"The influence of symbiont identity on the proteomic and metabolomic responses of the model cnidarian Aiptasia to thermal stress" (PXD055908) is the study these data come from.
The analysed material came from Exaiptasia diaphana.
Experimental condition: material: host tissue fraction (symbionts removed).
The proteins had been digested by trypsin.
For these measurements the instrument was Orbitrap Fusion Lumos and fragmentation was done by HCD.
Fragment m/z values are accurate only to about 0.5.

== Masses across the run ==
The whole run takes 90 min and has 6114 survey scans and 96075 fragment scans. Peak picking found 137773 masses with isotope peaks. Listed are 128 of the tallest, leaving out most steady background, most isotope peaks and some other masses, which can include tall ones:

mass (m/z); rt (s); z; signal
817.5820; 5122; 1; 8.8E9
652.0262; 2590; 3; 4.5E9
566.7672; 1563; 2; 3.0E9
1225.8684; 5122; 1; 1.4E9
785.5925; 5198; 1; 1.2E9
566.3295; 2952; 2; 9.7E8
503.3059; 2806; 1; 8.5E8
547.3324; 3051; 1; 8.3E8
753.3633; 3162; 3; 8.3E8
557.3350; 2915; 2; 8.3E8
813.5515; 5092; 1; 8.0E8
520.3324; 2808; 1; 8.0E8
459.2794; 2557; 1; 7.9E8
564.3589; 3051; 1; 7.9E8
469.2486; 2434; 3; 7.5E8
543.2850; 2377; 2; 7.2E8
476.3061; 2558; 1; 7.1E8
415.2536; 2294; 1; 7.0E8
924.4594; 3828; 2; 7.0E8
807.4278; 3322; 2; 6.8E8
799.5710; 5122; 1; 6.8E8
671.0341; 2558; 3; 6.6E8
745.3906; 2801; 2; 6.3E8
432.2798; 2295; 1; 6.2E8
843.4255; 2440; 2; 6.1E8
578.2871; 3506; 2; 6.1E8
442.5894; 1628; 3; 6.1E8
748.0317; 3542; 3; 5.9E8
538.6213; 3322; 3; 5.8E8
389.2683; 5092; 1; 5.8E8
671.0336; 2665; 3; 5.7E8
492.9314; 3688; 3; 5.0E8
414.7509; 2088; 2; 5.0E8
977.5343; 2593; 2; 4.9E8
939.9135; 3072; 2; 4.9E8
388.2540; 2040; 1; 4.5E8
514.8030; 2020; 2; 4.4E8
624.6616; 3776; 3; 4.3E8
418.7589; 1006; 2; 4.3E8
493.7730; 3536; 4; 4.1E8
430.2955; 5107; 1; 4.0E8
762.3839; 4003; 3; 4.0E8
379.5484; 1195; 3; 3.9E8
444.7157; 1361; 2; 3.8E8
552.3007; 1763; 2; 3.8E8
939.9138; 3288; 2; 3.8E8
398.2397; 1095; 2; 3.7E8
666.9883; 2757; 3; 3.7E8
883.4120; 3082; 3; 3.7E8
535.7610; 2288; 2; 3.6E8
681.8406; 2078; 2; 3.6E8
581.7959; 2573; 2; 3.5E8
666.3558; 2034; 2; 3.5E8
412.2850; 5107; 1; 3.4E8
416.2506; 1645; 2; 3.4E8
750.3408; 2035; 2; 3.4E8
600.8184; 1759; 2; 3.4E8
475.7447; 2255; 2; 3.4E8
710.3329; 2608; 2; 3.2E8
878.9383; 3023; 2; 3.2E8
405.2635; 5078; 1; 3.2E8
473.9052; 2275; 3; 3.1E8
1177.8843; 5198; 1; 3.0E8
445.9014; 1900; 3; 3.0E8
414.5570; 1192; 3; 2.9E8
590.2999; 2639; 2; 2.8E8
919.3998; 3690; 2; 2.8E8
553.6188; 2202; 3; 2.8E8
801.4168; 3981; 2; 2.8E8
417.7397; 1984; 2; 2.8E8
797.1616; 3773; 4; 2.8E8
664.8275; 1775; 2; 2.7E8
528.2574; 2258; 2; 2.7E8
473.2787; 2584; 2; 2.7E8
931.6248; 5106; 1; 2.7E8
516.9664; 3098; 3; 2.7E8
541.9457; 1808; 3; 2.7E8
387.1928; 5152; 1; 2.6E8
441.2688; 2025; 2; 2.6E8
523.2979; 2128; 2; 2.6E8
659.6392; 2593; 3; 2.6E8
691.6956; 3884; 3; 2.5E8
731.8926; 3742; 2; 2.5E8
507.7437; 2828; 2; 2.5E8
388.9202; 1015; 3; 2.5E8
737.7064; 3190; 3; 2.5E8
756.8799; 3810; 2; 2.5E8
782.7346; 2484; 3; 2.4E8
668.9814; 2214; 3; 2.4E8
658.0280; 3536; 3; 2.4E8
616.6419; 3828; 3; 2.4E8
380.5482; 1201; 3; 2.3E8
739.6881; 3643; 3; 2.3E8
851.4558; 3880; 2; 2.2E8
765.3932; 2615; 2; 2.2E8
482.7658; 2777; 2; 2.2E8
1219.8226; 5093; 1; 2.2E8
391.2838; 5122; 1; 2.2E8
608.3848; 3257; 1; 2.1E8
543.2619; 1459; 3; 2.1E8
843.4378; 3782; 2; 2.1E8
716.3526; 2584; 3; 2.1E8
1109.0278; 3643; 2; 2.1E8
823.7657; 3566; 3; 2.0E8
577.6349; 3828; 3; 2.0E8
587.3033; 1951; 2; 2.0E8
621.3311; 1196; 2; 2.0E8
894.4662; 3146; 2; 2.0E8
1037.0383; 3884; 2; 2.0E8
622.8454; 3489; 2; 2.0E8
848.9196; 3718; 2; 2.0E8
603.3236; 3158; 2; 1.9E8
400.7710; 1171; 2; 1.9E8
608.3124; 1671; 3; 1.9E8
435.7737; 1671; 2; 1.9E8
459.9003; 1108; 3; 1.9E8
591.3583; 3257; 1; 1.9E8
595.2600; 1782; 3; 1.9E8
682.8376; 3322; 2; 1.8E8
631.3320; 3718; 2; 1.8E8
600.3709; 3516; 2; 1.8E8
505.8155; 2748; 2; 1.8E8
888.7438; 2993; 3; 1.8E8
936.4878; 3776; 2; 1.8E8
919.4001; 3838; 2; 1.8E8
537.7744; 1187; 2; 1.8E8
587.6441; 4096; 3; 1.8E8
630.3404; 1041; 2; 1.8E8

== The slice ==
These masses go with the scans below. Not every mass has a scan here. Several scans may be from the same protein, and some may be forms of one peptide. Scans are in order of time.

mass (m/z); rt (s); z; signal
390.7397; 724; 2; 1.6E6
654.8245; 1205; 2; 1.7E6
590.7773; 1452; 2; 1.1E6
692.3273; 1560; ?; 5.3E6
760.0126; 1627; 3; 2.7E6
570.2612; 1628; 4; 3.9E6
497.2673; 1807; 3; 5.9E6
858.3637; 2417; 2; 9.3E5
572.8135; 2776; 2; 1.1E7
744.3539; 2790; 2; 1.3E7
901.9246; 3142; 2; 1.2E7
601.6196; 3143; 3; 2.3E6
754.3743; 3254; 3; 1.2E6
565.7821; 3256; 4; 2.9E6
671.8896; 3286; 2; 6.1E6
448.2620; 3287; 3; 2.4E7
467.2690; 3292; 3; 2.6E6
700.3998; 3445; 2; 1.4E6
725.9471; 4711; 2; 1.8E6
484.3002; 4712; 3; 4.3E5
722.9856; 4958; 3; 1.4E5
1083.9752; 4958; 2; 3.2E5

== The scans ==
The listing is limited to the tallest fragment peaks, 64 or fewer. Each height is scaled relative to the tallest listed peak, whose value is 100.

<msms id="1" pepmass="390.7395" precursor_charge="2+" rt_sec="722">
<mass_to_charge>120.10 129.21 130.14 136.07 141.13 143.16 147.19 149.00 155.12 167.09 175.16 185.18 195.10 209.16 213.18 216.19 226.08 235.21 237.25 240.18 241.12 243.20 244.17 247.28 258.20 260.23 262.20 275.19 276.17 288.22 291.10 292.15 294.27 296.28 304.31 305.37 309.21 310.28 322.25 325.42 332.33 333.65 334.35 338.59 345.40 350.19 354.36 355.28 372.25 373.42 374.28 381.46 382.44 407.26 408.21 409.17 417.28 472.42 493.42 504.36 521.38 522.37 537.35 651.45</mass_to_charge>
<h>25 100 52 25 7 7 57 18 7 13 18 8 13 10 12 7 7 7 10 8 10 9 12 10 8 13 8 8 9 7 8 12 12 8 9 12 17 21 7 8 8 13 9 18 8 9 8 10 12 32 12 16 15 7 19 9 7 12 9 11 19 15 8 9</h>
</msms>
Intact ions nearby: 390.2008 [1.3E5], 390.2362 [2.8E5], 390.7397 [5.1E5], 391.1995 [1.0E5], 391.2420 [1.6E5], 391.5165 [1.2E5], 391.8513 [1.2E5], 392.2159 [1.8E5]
Assigned peaks: 147.19 -> y1 +K | 260.23 -> y2 +I | 373.42 -> y3 +L | 472.42 -> y4 +V | 305.37 -> y5 2+ +H | 309.21 -> b3 +NGH | 408.21 -> b4 +V | 521.38 -> b5 +L | 129.21 -> y1-H2O | 243.20 -> y2-NH3 | 155.12 -> b2-NH3 | 291.10 -> b3-H2O | 292.15 -> b3-NH3 | 504.36 -> b5-NH3 | 374.28 -> y3 isotope
Likeliest peptide: NGHVLIK
Confidence in the match: 98%
Close rivals: none in contention

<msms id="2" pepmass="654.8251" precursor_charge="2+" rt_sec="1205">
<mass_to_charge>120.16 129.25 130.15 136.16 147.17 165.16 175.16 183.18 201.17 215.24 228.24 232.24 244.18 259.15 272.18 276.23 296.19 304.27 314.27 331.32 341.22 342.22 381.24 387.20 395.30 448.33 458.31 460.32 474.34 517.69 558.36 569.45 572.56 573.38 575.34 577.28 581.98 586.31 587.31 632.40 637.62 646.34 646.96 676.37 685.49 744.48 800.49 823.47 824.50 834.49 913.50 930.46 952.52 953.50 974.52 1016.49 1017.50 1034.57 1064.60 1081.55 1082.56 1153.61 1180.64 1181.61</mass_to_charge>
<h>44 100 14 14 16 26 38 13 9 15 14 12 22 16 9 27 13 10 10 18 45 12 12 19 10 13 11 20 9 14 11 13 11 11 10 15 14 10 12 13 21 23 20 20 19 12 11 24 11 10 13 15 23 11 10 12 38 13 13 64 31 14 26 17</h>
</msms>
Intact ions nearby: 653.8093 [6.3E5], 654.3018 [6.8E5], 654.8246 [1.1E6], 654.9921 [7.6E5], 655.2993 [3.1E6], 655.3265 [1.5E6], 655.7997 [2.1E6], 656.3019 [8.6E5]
Assigned peaks: 175.16 -> y1 +R | 232.24 -> y2 +G | 448.33 -> y4 +SE | 577.28 -> y5 +E | 676.37 -> y6 +V | 823.47 -> y7 +F | 952.52 -> y8 +E | 1081.55 -> y9 +E | 1180.64 -> y10 +V | 228.24 -> b2 +KV | 930.46 -> b8-H2O | 458.31 -> a4 | 120.16 -> imm. F | 824.50 -> y7 isotope | 953.50 -> y8 isotope | 1082.56 -> y9 isotope | 1181.61 -> y10 isotope
Likeliest peptide: KVEEFVESEGR
Confidence in the match: 99%
Close rivals: none in contention

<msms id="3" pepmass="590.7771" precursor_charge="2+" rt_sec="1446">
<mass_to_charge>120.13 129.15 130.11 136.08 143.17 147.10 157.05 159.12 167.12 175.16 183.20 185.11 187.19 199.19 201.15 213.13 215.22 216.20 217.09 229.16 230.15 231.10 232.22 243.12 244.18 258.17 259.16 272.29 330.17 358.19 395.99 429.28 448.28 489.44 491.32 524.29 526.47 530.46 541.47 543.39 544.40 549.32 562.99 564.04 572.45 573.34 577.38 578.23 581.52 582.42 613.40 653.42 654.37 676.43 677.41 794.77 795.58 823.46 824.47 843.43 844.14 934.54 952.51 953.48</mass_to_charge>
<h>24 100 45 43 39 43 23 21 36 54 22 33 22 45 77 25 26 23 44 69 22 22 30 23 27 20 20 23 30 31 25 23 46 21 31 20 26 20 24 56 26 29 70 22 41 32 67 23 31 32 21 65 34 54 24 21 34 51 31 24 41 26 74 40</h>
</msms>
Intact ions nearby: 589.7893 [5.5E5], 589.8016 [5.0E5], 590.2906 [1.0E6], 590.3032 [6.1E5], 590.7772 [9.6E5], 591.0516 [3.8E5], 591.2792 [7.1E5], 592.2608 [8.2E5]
Against scan 2, this peptide measures about 128.10 Da lighter. Recurring here: scan 2's y1, y2, y4, y5, y6, y7 and y8.
Assigned peaks: 175.16 -> y1 +R | 232.22 -> y2 +G | 448.28 -> y4 +SE | 577.38 -> y5 +E | 676.43 -> y6 +V | 823.46 -> y7 +F | 952.51 -> y8 +E | 541.47 -> y9 2+ +E | 229.16 -> b2 +VE | 358.19 -> b3 +E | 215.22 -> y2-NH3 | 201.15 -> a2 | 330.17 -> a3 | 120.13 -> imm. F | 578.23 -> y5 isotope | 677.41 -> y6 isotope | 824.47 -> y7 isotope | 953.48 -> y8 isotope
Likeliest peptide: VEEFVESEGR
Confidence in the match: 99%
Close rivals: none in contention

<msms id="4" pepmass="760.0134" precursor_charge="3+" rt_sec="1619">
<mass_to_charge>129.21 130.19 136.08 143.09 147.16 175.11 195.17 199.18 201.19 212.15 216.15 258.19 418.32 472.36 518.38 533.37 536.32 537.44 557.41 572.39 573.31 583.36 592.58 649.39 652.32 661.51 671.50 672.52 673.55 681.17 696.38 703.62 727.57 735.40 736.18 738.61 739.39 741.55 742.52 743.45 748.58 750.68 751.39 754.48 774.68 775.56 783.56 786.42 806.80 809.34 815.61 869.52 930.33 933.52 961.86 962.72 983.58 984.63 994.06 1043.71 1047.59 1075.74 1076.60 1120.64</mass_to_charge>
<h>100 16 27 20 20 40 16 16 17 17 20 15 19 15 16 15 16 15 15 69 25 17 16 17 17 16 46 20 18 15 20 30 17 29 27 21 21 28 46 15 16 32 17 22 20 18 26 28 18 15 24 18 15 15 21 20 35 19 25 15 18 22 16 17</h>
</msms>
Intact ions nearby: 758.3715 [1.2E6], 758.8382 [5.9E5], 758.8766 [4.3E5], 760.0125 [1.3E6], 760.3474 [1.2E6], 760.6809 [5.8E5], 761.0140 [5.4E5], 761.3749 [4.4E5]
Assigned peaks: 175.11 -> y1 +R | 572.39 -> y5 | 671.50 -> y6 +V | 786.42 -> y7 +D | 933.52 -> y8 +M[Oxidation] | 1047.59 -> y9 +N | 735.40 -> y13 2+ | 815.61 -> y14 2+ +C[Carbamidomethyl] | 994.06 -> y17 2+ +EDI | 1075.74 -> y18 2+ +Y | 536.32 -> b4 | 649.39 -> b5 +I | 809.34 -> b6 +C[Carbamidomethyl] | 1043.71 -> b18-H2O 2+ | 136.08 -> imm. Y | 573.31 -> y5 isotope | 672.52 -> y6 isotope
Likeliest peptide: KYEDIC[Carbamidomethyl]PSTHNM[Oxidation]DVPNVSR
Confidence in the match: 99%
Close rivals: none in contention

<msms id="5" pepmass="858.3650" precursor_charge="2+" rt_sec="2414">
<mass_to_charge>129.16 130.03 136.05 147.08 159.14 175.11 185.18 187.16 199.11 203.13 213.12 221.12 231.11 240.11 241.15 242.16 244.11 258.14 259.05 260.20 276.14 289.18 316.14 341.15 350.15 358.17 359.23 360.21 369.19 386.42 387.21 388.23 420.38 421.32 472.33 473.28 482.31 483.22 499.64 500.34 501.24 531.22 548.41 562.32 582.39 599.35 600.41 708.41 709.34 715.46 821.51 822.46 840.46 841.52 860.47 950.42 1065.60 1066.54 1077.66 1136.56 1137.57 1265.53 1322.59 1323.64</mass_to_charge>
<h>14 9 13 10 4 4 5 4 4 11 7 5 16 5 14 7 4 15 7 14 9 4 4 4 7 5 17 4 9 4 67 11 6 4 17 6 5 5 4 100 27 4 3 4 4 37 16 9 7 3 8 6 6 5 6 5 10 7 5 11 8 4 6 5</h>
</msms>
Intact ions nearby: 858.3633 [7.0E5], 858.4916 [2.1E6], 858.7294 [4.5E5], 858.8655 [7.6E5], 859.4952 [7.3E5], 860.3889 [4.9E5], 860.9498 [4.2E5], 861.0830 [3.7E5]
Assigned peaks: 147.08 -> y1 +K | 260.20 -> y2 +I | 420.38 -> y3 +C[Carbamidomethyl] | 548.41 -> y4 +Q | 708.41 -> y5 +C[Carbamidomethyl] | 821.51 -> y6 +I | 950.42 -> y7 +E | 1065.60 -> y8 +D | 1136.56 -> y9 +A | 1265.53 -> y10 +E | 1322.59 -> y11 +G | 231.11 -> b2 +TE | 129.16 -> y1-H2O | 531.22 -> y4-NH3 | 213.12 -> b2-H2O | 562.32 -> b5-H2O | 203.13 -> a2 | 136.05 -> imm. Y | 1066.54 -> y8 isotope | 1137.57 -> y9 isotope | 1323.64 -> y11 isotope
Likeliest peptide: TEYGEADEIC[Carbamidomethyl]QC[Carbamidomethyl]IK
Confidence in the match: 99%
Close rivals: none in contention

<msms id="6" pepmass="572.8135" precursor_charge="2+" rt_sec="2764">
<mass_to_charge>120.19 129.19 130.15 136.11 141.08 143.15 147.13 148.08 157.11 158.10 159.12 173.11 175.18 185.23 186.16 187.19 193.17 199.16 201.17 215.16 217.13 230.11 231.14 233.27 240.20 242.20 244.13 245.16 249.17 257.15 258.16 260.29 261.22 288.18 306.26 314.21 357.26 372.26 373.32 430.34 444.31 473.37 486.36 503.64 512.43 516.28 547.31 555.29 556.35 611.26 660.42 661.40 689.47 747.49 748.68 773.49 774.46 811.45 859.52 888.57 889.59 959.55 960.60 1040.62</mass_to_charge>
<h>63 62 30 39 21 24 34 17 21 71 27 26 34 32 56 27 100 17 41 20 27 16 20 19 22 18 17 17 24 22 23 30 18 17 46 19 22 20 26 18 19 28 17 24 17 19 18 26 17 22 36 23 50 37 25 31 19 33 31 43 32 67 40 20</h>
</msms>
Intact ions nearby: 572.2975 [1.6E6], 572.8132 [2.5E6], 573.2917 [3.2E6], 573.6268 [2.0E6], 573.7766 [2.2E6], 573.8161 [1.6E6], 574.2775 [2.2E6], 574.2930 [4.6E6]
Assigned peaks: 147.13 -> y1 +K | 260.29 -> y2 +L | 373.32 -> y3 +L | 444.31 -> y4 +A | 660.42 -> y6 +SE | 773.49 -> y7 +L | 888.57 -> y8 +D | 959.55 -> y9 +A | 186.16 -> b2 +NA | 257.15 -> b3 +A | 372.26 -> b4 +D | 129.19 -> y1-H2O | 242.20 -> y2-H2O | 240.20 -> b3-NH3 | 555.29 -> b6-NH3 | 158.10 -> a2 | 774.46 -> y7 isotope | 960.60 -> y9 isotope
Likeliest peptide: NAADLSEALLK
Confidence in the match: 99%
Close rivals: none in contention

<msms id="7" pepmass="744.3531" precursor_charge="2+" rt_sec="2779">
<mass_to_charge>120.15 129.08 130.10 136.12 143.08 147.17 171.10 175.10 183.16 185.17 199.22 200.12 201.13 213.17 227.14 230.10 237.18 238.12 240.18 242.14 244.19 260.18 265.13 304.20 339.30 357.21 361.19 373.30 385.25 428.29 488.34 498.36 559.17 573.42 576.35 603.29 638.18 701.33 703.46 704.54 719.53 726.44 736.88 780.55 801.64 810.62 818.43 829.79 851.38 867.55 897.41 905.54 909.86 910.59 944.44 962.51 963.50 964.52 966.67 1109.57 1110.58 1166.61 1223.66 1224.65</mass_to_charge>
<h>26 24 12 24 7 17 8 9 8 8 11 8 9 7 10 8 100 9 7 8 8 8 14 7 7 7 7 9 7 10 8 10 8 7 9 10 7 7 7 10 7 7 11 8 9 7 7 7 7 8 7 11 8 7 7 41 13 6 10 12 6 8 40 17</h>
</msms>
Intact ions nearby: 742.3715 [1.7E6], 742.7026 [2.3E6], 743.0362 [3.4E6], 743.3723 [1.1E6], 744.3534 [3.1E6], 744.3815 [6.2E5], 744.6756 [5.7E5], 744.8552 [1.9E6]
Assigned peaks: 147.17 -> y1 +K | 260.18 -> y2 +L | 373.30 -> y3 +I | 488.34 -> y4 +D | 603.29 -> y5 +D | 704.54 -> y6 +T | 818.43 -> y7 +N | 905.54 -> y8 +S | 962.51 -> y9 +G | 1109.57 -> y10 +F | 1166.61 -> y11 +G | 1223.66 -> y12 +G | 265.13 -> b2 +TY | 129.08 -> y1-H2O | 242.14 -> y2-H2O | 944.44 -> y9-H2O | 304.20 -> b3-H2O | 361.19 -> b4-H2O | 237.18 -> a2 | 498.36 -> a5 | 120.15 -> imm. F | 136.12 -> imm. Y | 963.50 -> y9 isotope | 1110.58 -> y10 isotope | 1224.65 -> y12 isotope
Likeliest peptide: TYGGFGSNTDDILK
Confidence in the match: 99%
Close rivals: none in contention

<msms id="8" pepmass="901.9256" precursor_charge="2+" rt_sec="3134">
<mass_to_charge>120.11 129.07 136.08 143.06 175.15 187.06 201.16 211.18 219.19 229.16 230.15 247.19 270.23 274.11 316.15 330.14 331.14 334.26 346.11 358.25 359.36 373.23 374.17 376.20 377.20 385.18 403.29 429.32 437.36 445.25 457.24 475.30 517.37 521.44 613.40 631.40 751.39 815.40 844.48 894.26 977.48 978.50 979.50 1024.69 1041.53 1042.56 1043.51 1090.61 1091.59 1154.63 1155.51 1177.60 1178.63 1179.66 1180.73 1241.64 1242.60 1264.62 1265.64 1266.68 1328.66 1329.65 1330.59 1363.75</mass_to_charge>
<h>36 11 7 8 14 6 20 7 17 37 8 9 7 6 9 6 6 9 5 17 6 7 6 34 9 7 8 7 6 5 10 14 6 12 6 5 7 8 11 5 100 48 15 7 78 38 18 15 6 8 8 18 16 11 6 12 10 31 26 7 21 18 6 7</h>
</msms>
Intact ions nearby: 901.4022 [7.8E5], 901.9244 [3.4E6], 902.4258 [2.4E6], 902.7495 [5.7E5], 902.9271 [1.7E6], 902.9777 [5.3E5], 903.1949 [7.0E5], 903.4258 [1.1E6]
Assigned peaks: 175.15 -> y1 +R | 274.11 -> y2 +V | 437.36 -> y3 +Y | 815.40 -> y6 +M[Oxidation]C[Carbamidomethyl]A | 1041.53 -> y8 +PE | 521.44 -> y8 2+ | 1154.63 -> y9 +L | 1241.64 -> y10 +S | 1328.66 -> y11 +S | 229.16 -> b2 +EV | 376.20 -> b3 +F | 475.30 -> b4 +V | 211.18 -> b2-H2O | 358.25 -> b3-H2O | 457.24 -> b4-H2O | 631.40 -> b6-H2O | 201.16 -> a2 | 120.11 -> imm. F | 136.08 -> imm. Y | 359.36 -> b3-H2O isotope | 377.20 -> b3 isotope | 1042.56 -> y8 isotope | 1242.60 -> y10 isotope | 1329.65 -> y11 isotope
Likeliest peptide: EVFVSSLPEM[Oxidation]C[Carbamidomethyl]AYVR
Confidence in the match: 99%
Close rivals: none in contention

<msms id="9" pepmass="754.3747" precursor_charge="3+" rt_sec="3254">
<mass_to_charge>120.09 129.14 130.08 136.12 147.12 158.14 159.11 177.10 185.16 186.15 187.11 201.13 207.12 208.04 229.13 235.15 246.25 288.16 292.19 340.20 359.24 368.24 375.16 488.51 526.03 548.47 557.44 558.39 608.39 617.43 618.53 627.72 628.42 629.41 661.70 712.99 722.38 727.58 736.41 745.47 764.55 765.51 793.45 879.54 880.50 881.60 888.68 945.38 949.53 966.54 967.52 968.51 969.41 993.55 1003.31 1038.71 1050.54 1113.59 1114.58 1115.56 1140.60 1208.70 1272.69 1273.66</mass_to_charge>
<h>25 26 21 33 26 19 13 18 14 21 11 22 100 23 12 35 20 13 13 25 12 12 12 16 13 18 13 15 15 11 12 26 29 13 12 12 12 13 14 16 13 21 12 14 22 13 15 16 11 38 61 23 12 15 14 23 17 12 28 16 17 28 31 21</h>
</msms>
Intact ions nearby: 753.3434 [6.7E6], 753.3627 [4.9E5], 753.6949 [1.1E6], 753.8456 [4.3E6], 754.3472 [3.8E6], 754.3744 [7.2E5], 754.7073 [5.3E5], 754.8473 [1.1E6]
Assigned peaks: none
Likeliest peptide: no confident match

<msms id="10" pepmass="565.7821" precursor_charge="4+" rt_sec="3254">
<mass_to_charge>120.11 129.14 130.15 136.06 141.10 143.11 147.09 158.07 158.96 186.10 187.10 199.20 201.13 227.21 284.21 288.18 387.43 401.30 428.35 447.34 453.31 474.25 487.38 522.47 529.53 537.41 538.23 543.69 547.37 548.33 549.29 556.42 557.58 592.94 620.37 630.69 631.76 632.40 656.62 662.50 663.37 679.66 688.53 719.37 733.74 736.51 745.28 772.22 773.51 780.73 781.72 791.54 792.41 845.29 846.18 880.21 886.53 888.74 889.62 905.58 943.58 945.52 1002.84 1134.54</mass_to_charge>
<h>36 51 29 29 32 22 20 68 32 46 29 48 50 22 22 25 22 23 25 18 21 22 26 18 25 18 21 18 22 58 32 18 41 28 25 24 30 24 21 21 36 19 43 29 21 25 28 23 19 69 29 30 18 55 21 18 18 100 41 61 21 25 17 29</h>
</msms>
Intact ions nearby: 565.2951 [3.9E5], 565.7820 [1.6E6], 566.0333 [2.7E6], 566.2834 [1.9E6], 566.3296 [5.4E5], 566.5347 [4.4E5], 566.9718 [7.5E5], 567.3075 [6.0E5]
Assigned peaks: 147.09 -> y1 +K | 284.21 -> y2 +H | 447.34 -> y3 +Y | 548.33 -> y4 +T | 663.37 -> y5 +D | 791.54 -> y6 +Q | 1134.54 -> y9 +DDL | 631.76 -> y10 2+ +K | 688.53 -> y11 2+ +L | 745.28 -> y12 2+ +L | 780.73 -> y13 2+ +A | 845.29 -> y14 2+ +E | 888.74 -> y15 2+ +S | 592.94 -> y15 3+ | 630.69 -> y16 3+ +L | 1002.84 -> y17 2+ +D | 186.10 -> b2 +NA | 886.53 -> y7-H2O | 158.07 -> a2 | 129.14 -> y1-H2O or b3 2+ | 772.22 -> b8 or y13-NH3 2+ | 136.06 -> imm. Y | 792.41 -> y6 isotope
Likeliest peptide: NAADLSEALLKDDLQDTYHK
Confidence in the match: 99%
Close rivals: none in contention

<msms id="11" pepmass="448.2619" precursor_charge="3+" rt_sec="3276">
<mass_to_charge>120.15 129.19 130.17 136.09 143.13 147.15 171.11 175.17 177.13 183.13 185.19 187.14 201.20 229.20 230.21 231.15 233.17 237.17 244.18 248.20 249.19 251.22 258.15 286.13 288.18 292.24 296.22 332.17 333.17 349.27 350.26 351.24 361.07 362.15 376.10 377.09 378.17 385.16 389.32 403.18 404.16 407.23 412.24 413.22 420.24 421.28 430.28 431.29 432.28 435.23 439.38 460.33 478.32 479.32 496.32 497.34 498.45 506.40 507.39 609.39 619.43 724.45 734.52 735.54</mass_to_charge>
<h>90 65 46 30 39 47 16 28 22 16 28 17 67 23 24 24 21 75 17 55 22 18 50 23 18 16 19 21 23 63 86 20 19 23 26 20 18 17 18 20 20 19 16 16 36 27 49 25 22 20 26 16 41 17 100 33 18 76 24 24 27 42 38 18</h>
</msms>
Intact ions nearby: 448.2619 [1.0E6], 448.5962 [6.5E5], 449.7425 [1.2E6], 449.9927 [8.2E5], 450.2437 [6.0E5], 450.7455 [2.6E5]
Assigned peaks: 147.15 -> y1 +K | 248.20 -> y2 +T | 349.27 -> y3 +T | 496.32 -> y4 +F | 609.39 -> y5 +I | 724.45 -> y6 +D | 237.17 -> b2 +VH | 350.26 -> b3 +L | 506.40 -> b5 +VG | 619.43 -> b6 +I | 734.52 -> b7 +D | 129.19 -> y1-H2O | 230.21 -> y2-H2O | 231.15 -> y2-NH3 | 332.17 -> y3-NH3 or b3-H2O | 120.15 -> imm. F | 351.24 -> b3 isotope | 507.39 -> b5 isotope | 735.54 -> b7 isotope
Likeliest peptide: VHLVGIDIFTTK
Confidence in the match: 99%
Close rivals: none in contention

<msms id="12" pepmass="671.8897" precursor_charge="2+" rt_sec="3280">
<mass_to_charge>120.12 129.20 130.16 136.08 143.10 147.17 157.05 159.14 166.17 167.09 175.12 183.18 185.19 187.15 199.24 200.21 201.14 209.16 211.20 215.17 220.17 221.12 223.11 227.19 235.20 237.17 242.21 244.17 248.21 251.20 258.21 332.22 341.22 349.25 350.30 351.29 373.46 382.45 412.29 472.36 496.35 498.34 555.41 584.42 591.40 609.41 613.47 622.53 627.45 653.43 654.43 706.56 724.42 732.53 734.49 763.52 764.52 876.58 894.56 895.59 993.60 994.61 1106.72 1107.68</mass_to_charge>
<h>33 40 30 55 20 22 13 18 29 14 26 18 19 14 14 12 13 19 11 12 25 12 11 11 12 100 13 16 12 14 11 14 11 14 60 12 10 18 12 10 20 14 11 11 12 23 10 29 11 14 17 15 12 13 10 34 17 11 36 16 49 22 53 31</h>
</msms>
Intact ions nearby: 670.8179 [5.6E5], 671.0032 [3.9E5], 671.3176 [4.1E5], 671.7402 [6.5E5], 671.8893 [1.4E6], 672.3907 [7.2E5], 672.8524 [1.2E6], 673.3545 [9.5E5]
Same neutral mass as scan 11, at another charge and at about the same time. The peaks in common include that scan's b3, b7, y1, y2, y3, y4, y5 and y6.
Assigned peaks: 147.17 -> y1 +K | 248.21 -> y2 +T | 349.25 -> y3 +T | 496.35 -> y4 +F | 609.41 -> y5 +I | 724.42 -> y6 +D | 894.56 -> y8 +GI | 993.60 -> y9 +V | 1106.72 -> y10 +L | 622.53 -> y11 2+ +H | 237.17 -> b2 +VH | 350.30 -> b3 +L | 734.49 -> b7 | 129.20 -> y1-H2O | 591.40 -> y5-H2O | 876.58 -> y8-H2O | 209.16 -> a2 | 332.22 -> b3-H2O or y3-NH3 | 120.12 -> imm. F | 351.29 -> b3 isotope | 895.59 -> y8 isotope | 1107.68 -> y10 isotope
Likeliest peptide: VHLVGIDIFTTK
Confidence in the match: 99%
Close rivals: none in contention

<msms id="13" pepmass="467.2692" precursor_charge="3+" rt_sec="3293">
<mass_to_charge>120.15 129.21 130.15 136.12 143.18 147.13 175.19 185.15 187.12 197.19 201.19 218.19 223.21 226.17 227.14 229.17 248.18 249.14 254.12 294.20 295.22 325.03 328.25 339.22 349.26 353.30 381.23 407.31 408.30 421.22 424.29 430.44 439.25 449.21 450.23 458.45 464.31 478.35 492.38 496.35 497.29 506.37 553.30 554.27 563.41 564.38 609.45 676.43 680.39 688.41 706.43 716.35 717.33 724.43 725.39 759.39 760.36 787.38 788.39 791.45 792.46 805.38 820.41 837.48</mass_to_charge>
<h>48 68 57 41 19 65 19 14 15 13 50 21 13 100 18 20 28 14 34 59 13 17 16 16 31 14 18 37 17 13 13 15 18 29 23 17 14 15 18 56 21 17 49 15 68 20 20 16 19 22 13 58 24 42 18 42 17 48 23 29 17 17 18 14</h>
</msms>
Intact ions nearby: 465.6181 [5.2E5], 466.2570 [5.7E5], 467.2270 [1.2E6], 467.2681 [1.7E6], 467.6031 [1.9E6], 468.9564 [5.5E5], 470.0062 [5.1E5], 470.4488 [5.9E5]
Against scan 12, this peptide measures about 57.02 Da heavier. The peaks in common include scan 12's y1, y2, y3, y4, y5 and y6. Shifted by that mass: scan 12's b2 to 294.20, b3 to 407.31, b7 to 791.45.
Assigned peaks: 147.13 -> y1 +K | 248.18 -> y2 +T | 349.26 -> y3 +T | 175.19 -> y3 2+ | 496.35 -> y4 +F | 609.45 -> y5 +I | 724.43 -> y6 +D | 837.48 -> y7 +I | 294.20 -> b2 +[Carbamidomethyl]-VH | 407.31 -> b3 +L | 506.37 -> b4 +V | 563.41 -> b5 +G | 676.43 -> b6 +I | 791.45 -> b7 +D | 129.21 -> a1 or y1-H2O | 478.35 -> y4-H2O or a4 | 120.15 -> imm. F | 564.38 -> b5 isotope | 725.39 -> y6 isotope | 792.46 -> b7 isotope
Likeliest peptide: [Carbamidomethyl]-VHLVGIDIFTTK
Confidence in the match: 50%
Close rivals: VH[Carbamidomethyl]LVGIDIFTTK 20%
The doubt is over which residue is modified.

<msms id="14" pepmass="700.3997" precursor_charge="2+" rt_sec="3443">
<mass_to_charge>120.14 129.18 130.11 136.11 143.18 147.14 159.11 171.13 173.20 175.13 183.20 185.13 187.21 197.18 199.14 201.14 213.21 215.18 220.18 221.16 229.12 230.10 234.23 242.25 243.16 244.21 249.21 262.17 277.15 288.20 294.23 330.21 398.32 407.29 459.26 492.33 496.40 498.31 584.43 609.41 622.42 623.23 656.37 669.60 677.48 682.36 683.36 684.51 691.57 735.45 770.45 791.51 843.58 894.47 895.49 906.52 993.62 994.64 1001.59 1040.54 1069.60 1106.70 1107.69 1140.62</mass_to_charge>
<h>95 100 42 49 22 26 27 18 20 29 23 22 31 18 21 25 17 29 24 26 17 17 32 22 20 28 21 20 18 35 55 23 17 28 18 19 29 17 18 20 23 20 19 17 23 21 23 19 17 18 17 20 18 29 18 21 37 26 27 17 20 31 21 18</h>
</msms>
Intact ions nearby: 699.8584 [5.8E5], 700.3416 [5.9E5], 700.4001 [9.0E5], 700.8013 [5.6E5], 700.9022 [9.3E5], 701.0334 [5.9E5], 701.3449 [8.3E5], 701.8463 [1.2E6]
Against scan 12, the neutral mass is about 57.02 Da heavier. Recurring here: that scan's y1, y4, y5, y8, y9, y10 and y11 2+. Shifted by that mass: that scan's b2 to 294.23, b3 to 407.29, b7 to 791.51.
Assigned peaks: 147.14 -> y1 +K | 496.40 -> y4 +FTT | 609.41 -> y5 +I | 894.47 -> y8 +GID | 993.62 -> y9 +V | 1106.70 -> y10 +L | 622.42 -> y11 2+ +H | 294.23 -> b2 +[Carbamidomethyl]-VH | 407.29 -> b3 +L | 791.51 -> b7 | 129.18 -> a1 | 691.57 -> prec-H2O 2+ | 120.14 -> imm. F | 895.49 -> y8 isotope | 994.64 -> y9 isotope | 1107.69 -> y10 isotope
Likeliest peptide: [Carbamidomethyl]-VHLVGIDIFTTK
Confidence in the match: 60%
Close rivals: VH[Carbamidomethyl]LVGIDIFTTK 25%
The doubt is over which residue is modified.

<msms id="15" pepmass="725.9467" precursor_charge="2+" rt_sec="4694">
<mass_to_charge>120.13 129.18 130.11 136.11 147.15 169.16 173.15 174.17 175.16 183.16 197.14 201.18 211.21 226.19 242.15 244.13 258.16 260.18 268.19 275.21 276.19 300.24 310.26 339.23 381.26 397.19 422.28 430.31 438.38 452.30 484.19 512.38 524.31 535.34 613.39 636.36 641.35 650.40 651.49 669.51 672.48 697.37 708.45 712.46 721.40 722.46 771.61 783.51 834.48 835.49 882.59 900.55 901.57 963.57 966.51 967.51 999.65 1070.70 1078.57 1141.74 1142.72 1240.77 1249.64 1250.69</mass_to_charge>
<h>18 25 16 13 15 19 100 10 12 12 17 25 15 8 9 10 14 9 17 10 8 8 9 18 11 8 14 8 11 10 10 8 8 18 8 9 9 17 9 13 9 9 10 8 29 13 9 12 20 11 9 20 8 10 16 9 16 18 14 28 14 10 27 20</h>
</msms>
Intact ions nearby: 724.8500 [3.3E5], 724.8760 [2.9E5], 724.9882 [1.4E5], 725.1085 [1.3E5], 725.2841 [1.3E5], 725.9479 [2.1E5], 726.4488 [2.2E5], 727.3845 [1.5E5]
Assigned peaks: 147.15 -> y1 +K | 260.18 -> y2 +I | 430.31 -> y4 +AV | 672.48 -> y6 +LE | 771.61 -> y7 +V | 900.55 -> y8 +E | 999.65 -> y9 +V | 1070.70 -> y10 +A | 1141.74 -> y11 +A | 1240.77 -> y12 +V | 669.51 -> y13 2+ +P | 211.21 -> b2 +IP | 310.26 -> b3 +V | 381.26 -> b4 +A | 452.30 -> b5 +A | 129.18 -> y1-H2O | 242.15 -> y2-H2O | 882.59 -> y8-H2O | 183.16 -> a2 | 901.57 -> y8 isotope | 1142.72 -> y11 isotope
Likeliest peptide: IPVAAVEVLEAVIK
Confidence in the match: 99%
Close rivals: none in contention

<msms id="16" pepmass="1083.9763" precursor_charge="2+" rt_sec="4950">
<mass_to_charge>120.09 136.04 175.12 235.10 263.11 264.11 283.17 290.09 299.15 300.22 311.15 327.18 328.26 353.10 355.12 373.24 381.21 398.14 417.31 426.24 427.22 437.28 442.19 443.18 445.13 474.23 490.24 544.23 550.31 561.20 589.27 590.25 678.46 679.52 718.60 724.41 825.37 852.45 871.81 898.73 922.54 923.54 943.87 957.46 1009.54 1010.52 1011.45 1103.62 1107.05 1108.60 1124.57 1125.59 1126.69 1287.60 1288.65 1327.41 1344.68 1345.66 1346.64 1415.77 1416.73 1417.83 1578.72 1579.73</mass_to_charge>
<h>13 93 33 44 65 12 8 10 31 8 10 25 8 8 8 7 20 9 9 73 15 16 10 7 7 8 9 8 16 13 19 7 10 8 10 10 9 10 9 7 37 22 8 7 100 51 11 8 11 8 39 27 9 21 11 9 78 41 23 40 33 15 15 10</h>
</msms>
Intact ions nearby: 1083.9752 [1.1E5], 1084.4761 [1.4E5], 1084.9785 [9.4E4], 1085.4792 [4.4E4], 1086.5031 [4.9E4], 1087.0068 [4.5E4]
Assigned peaks: 175.12 -> y1 +R | 290.09 -> y2 +D | 437.28 -> y3 +F | 550.31 -> y4 +L | 678.46 -> y5 +Q | 825.37 -> y6 +F | 922.54 -> y7 +P | 1009.54 -> y8 +S | 1124.57 -> y9 +D | 1287.60 -> y10 +Y | 1344.68 -> y11 +G | 1415.77 -> y12 +A | 1578.72 -> y13 +Y | 263.11 -> b2 +DF | 426.24 -> b3 +Y | 589.27 -> b4 +Y | 235.10 -> a2 | 398.14 -> a3 | 561.20 -> a4 | 724.41 -> a5 | 852.45 -> a7 | 120.09 -> imm. F | 136.04 -> imm. Y | 427.22 -> b3 isotope | 590.25 -> b4 isotope | 923.54 -> y7 isotope | 1010.52 -> y8 isotope | 1125.59 -> y9 isotope | 1288.65 -> y10 isotope | 1345.66 -> y11 isotope | 1416.73 -> y12 isotope | 1579.73 -> y13 isotope
Likeliest peptide: DFYYYAGYDSPFQLFDR
Confidence in the match: 99%
Close rivals: none in contention

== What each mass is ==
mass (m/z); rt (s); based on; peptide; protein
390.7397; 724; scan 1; NGHVLIK; Eukaryotic translation initiation factor 5A (A0A913YV48)
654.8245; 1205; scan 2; KVEEFVESEGR; methylmalonyl-CoA mutase (A0A913XP54)
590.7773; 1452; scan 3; VEEFVESEGR; methylmalonyl-CoA mutase (A0A913XP54)
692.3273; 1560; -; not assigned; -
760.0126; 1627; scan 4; KYEDIC[Carbamidomethyl]PSTHNM[Oxidation]DVPNVSR; Eukaryotic translation initiation factor 5A (A0A913YV48)
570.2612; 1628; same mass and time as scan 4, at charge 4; KYEDIC[Carbamidomethyl]PSTHNM[Oxidation]DVPNVSR; Eukaryotic translation initiation factor 5A (A0A913YV48)
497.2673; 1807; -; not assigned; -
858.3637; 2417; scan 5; TEYGEADEIC[Carbamidomethyl]QC[Carbamidomethyl]IK; methylmalonyl-CoA mutase (A0A913XP54)
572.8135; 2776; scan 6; NAADLSEALLK; Heme-binding protein 2 (A0A913Y2G7)
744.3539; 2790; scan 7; TYGGFGSNTDDILK; Heme-binding protein 2 (A0A913Y2G7)
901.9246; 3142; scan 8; EVFVSSLPEM[Oxidation]C[Carbamidomethyl]AYVR; Heme-binding protein 2 (A0A913Y2G7)
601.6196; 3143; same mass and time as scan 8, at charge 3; EVFVSSLPEM[Oxidation]C[Carbamidomethyl]AYVR; Heme-binding protein 2 (A0A913Y2G7)
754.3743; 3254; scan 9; not assigned; -
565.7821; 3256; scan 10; NAADLSEALLKDDLQDTYHK; Heme-binding protein 2 (A0A913Y2G7)
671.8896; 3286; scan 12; VHLVGIDIFTTK; Eukaryotic translation initiation factor 5A (A0A913YV48)
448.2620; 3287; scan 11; VHLVGIDIFTTK; Eukaryotic translation initiation factor 5A (A0A913YV48)
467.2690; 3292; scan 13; [Carbamidomethyl]-VHLVGIDIFTTK (uncertain); Eukaryotic translation initiation factor 5A (A0A913YV48), if the peptide is right
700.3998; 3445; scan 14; [Carbamidomethyl]-VHLVGIDIFTTK (site uncertain); Eukaryotic translation initiation factor 5A (A0A913YV48)
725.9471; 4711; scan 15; IPVAAVEVLEAVIK; methylmalonyl-CoA mutase (A0A913XP54)
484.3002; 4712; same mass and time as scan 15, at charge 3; IPVAAVEVLEAVIK; methylmalonyl-CoA mutase (A0A913XP54)
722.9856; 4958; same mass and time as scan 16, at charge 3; DFYYYAGYDSPFQLFDR; Heme-binding protein 2 (A0A913Y2G7)
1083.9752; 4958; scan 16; DFYYYAGYDSPFQLFDR; Heme-binding protein 2 (A0A913Y2G7)

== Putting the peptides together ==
- Scans 1, 4, 11, 12 and 14: 3 peptides of Eukaryotic translation initiation factor 5A (A0A913YV48). These scans cover residues 28-34 and 56-86 of its 155 residues. Scan 13 may belong here too.
- Scans 2, 3, 5 and 15: 4 peptides of methylmalonyl-CoA mutase (A0A913XP54). These scans cover residues 584-608 and 723-736 of its 747 residues.
- Scans 6, 7, 8, 10 and 16: 5 peptides of Heme-binding protein 2 (A0A913Y2G7). These scans cover residues 129-194 of its 203 residues.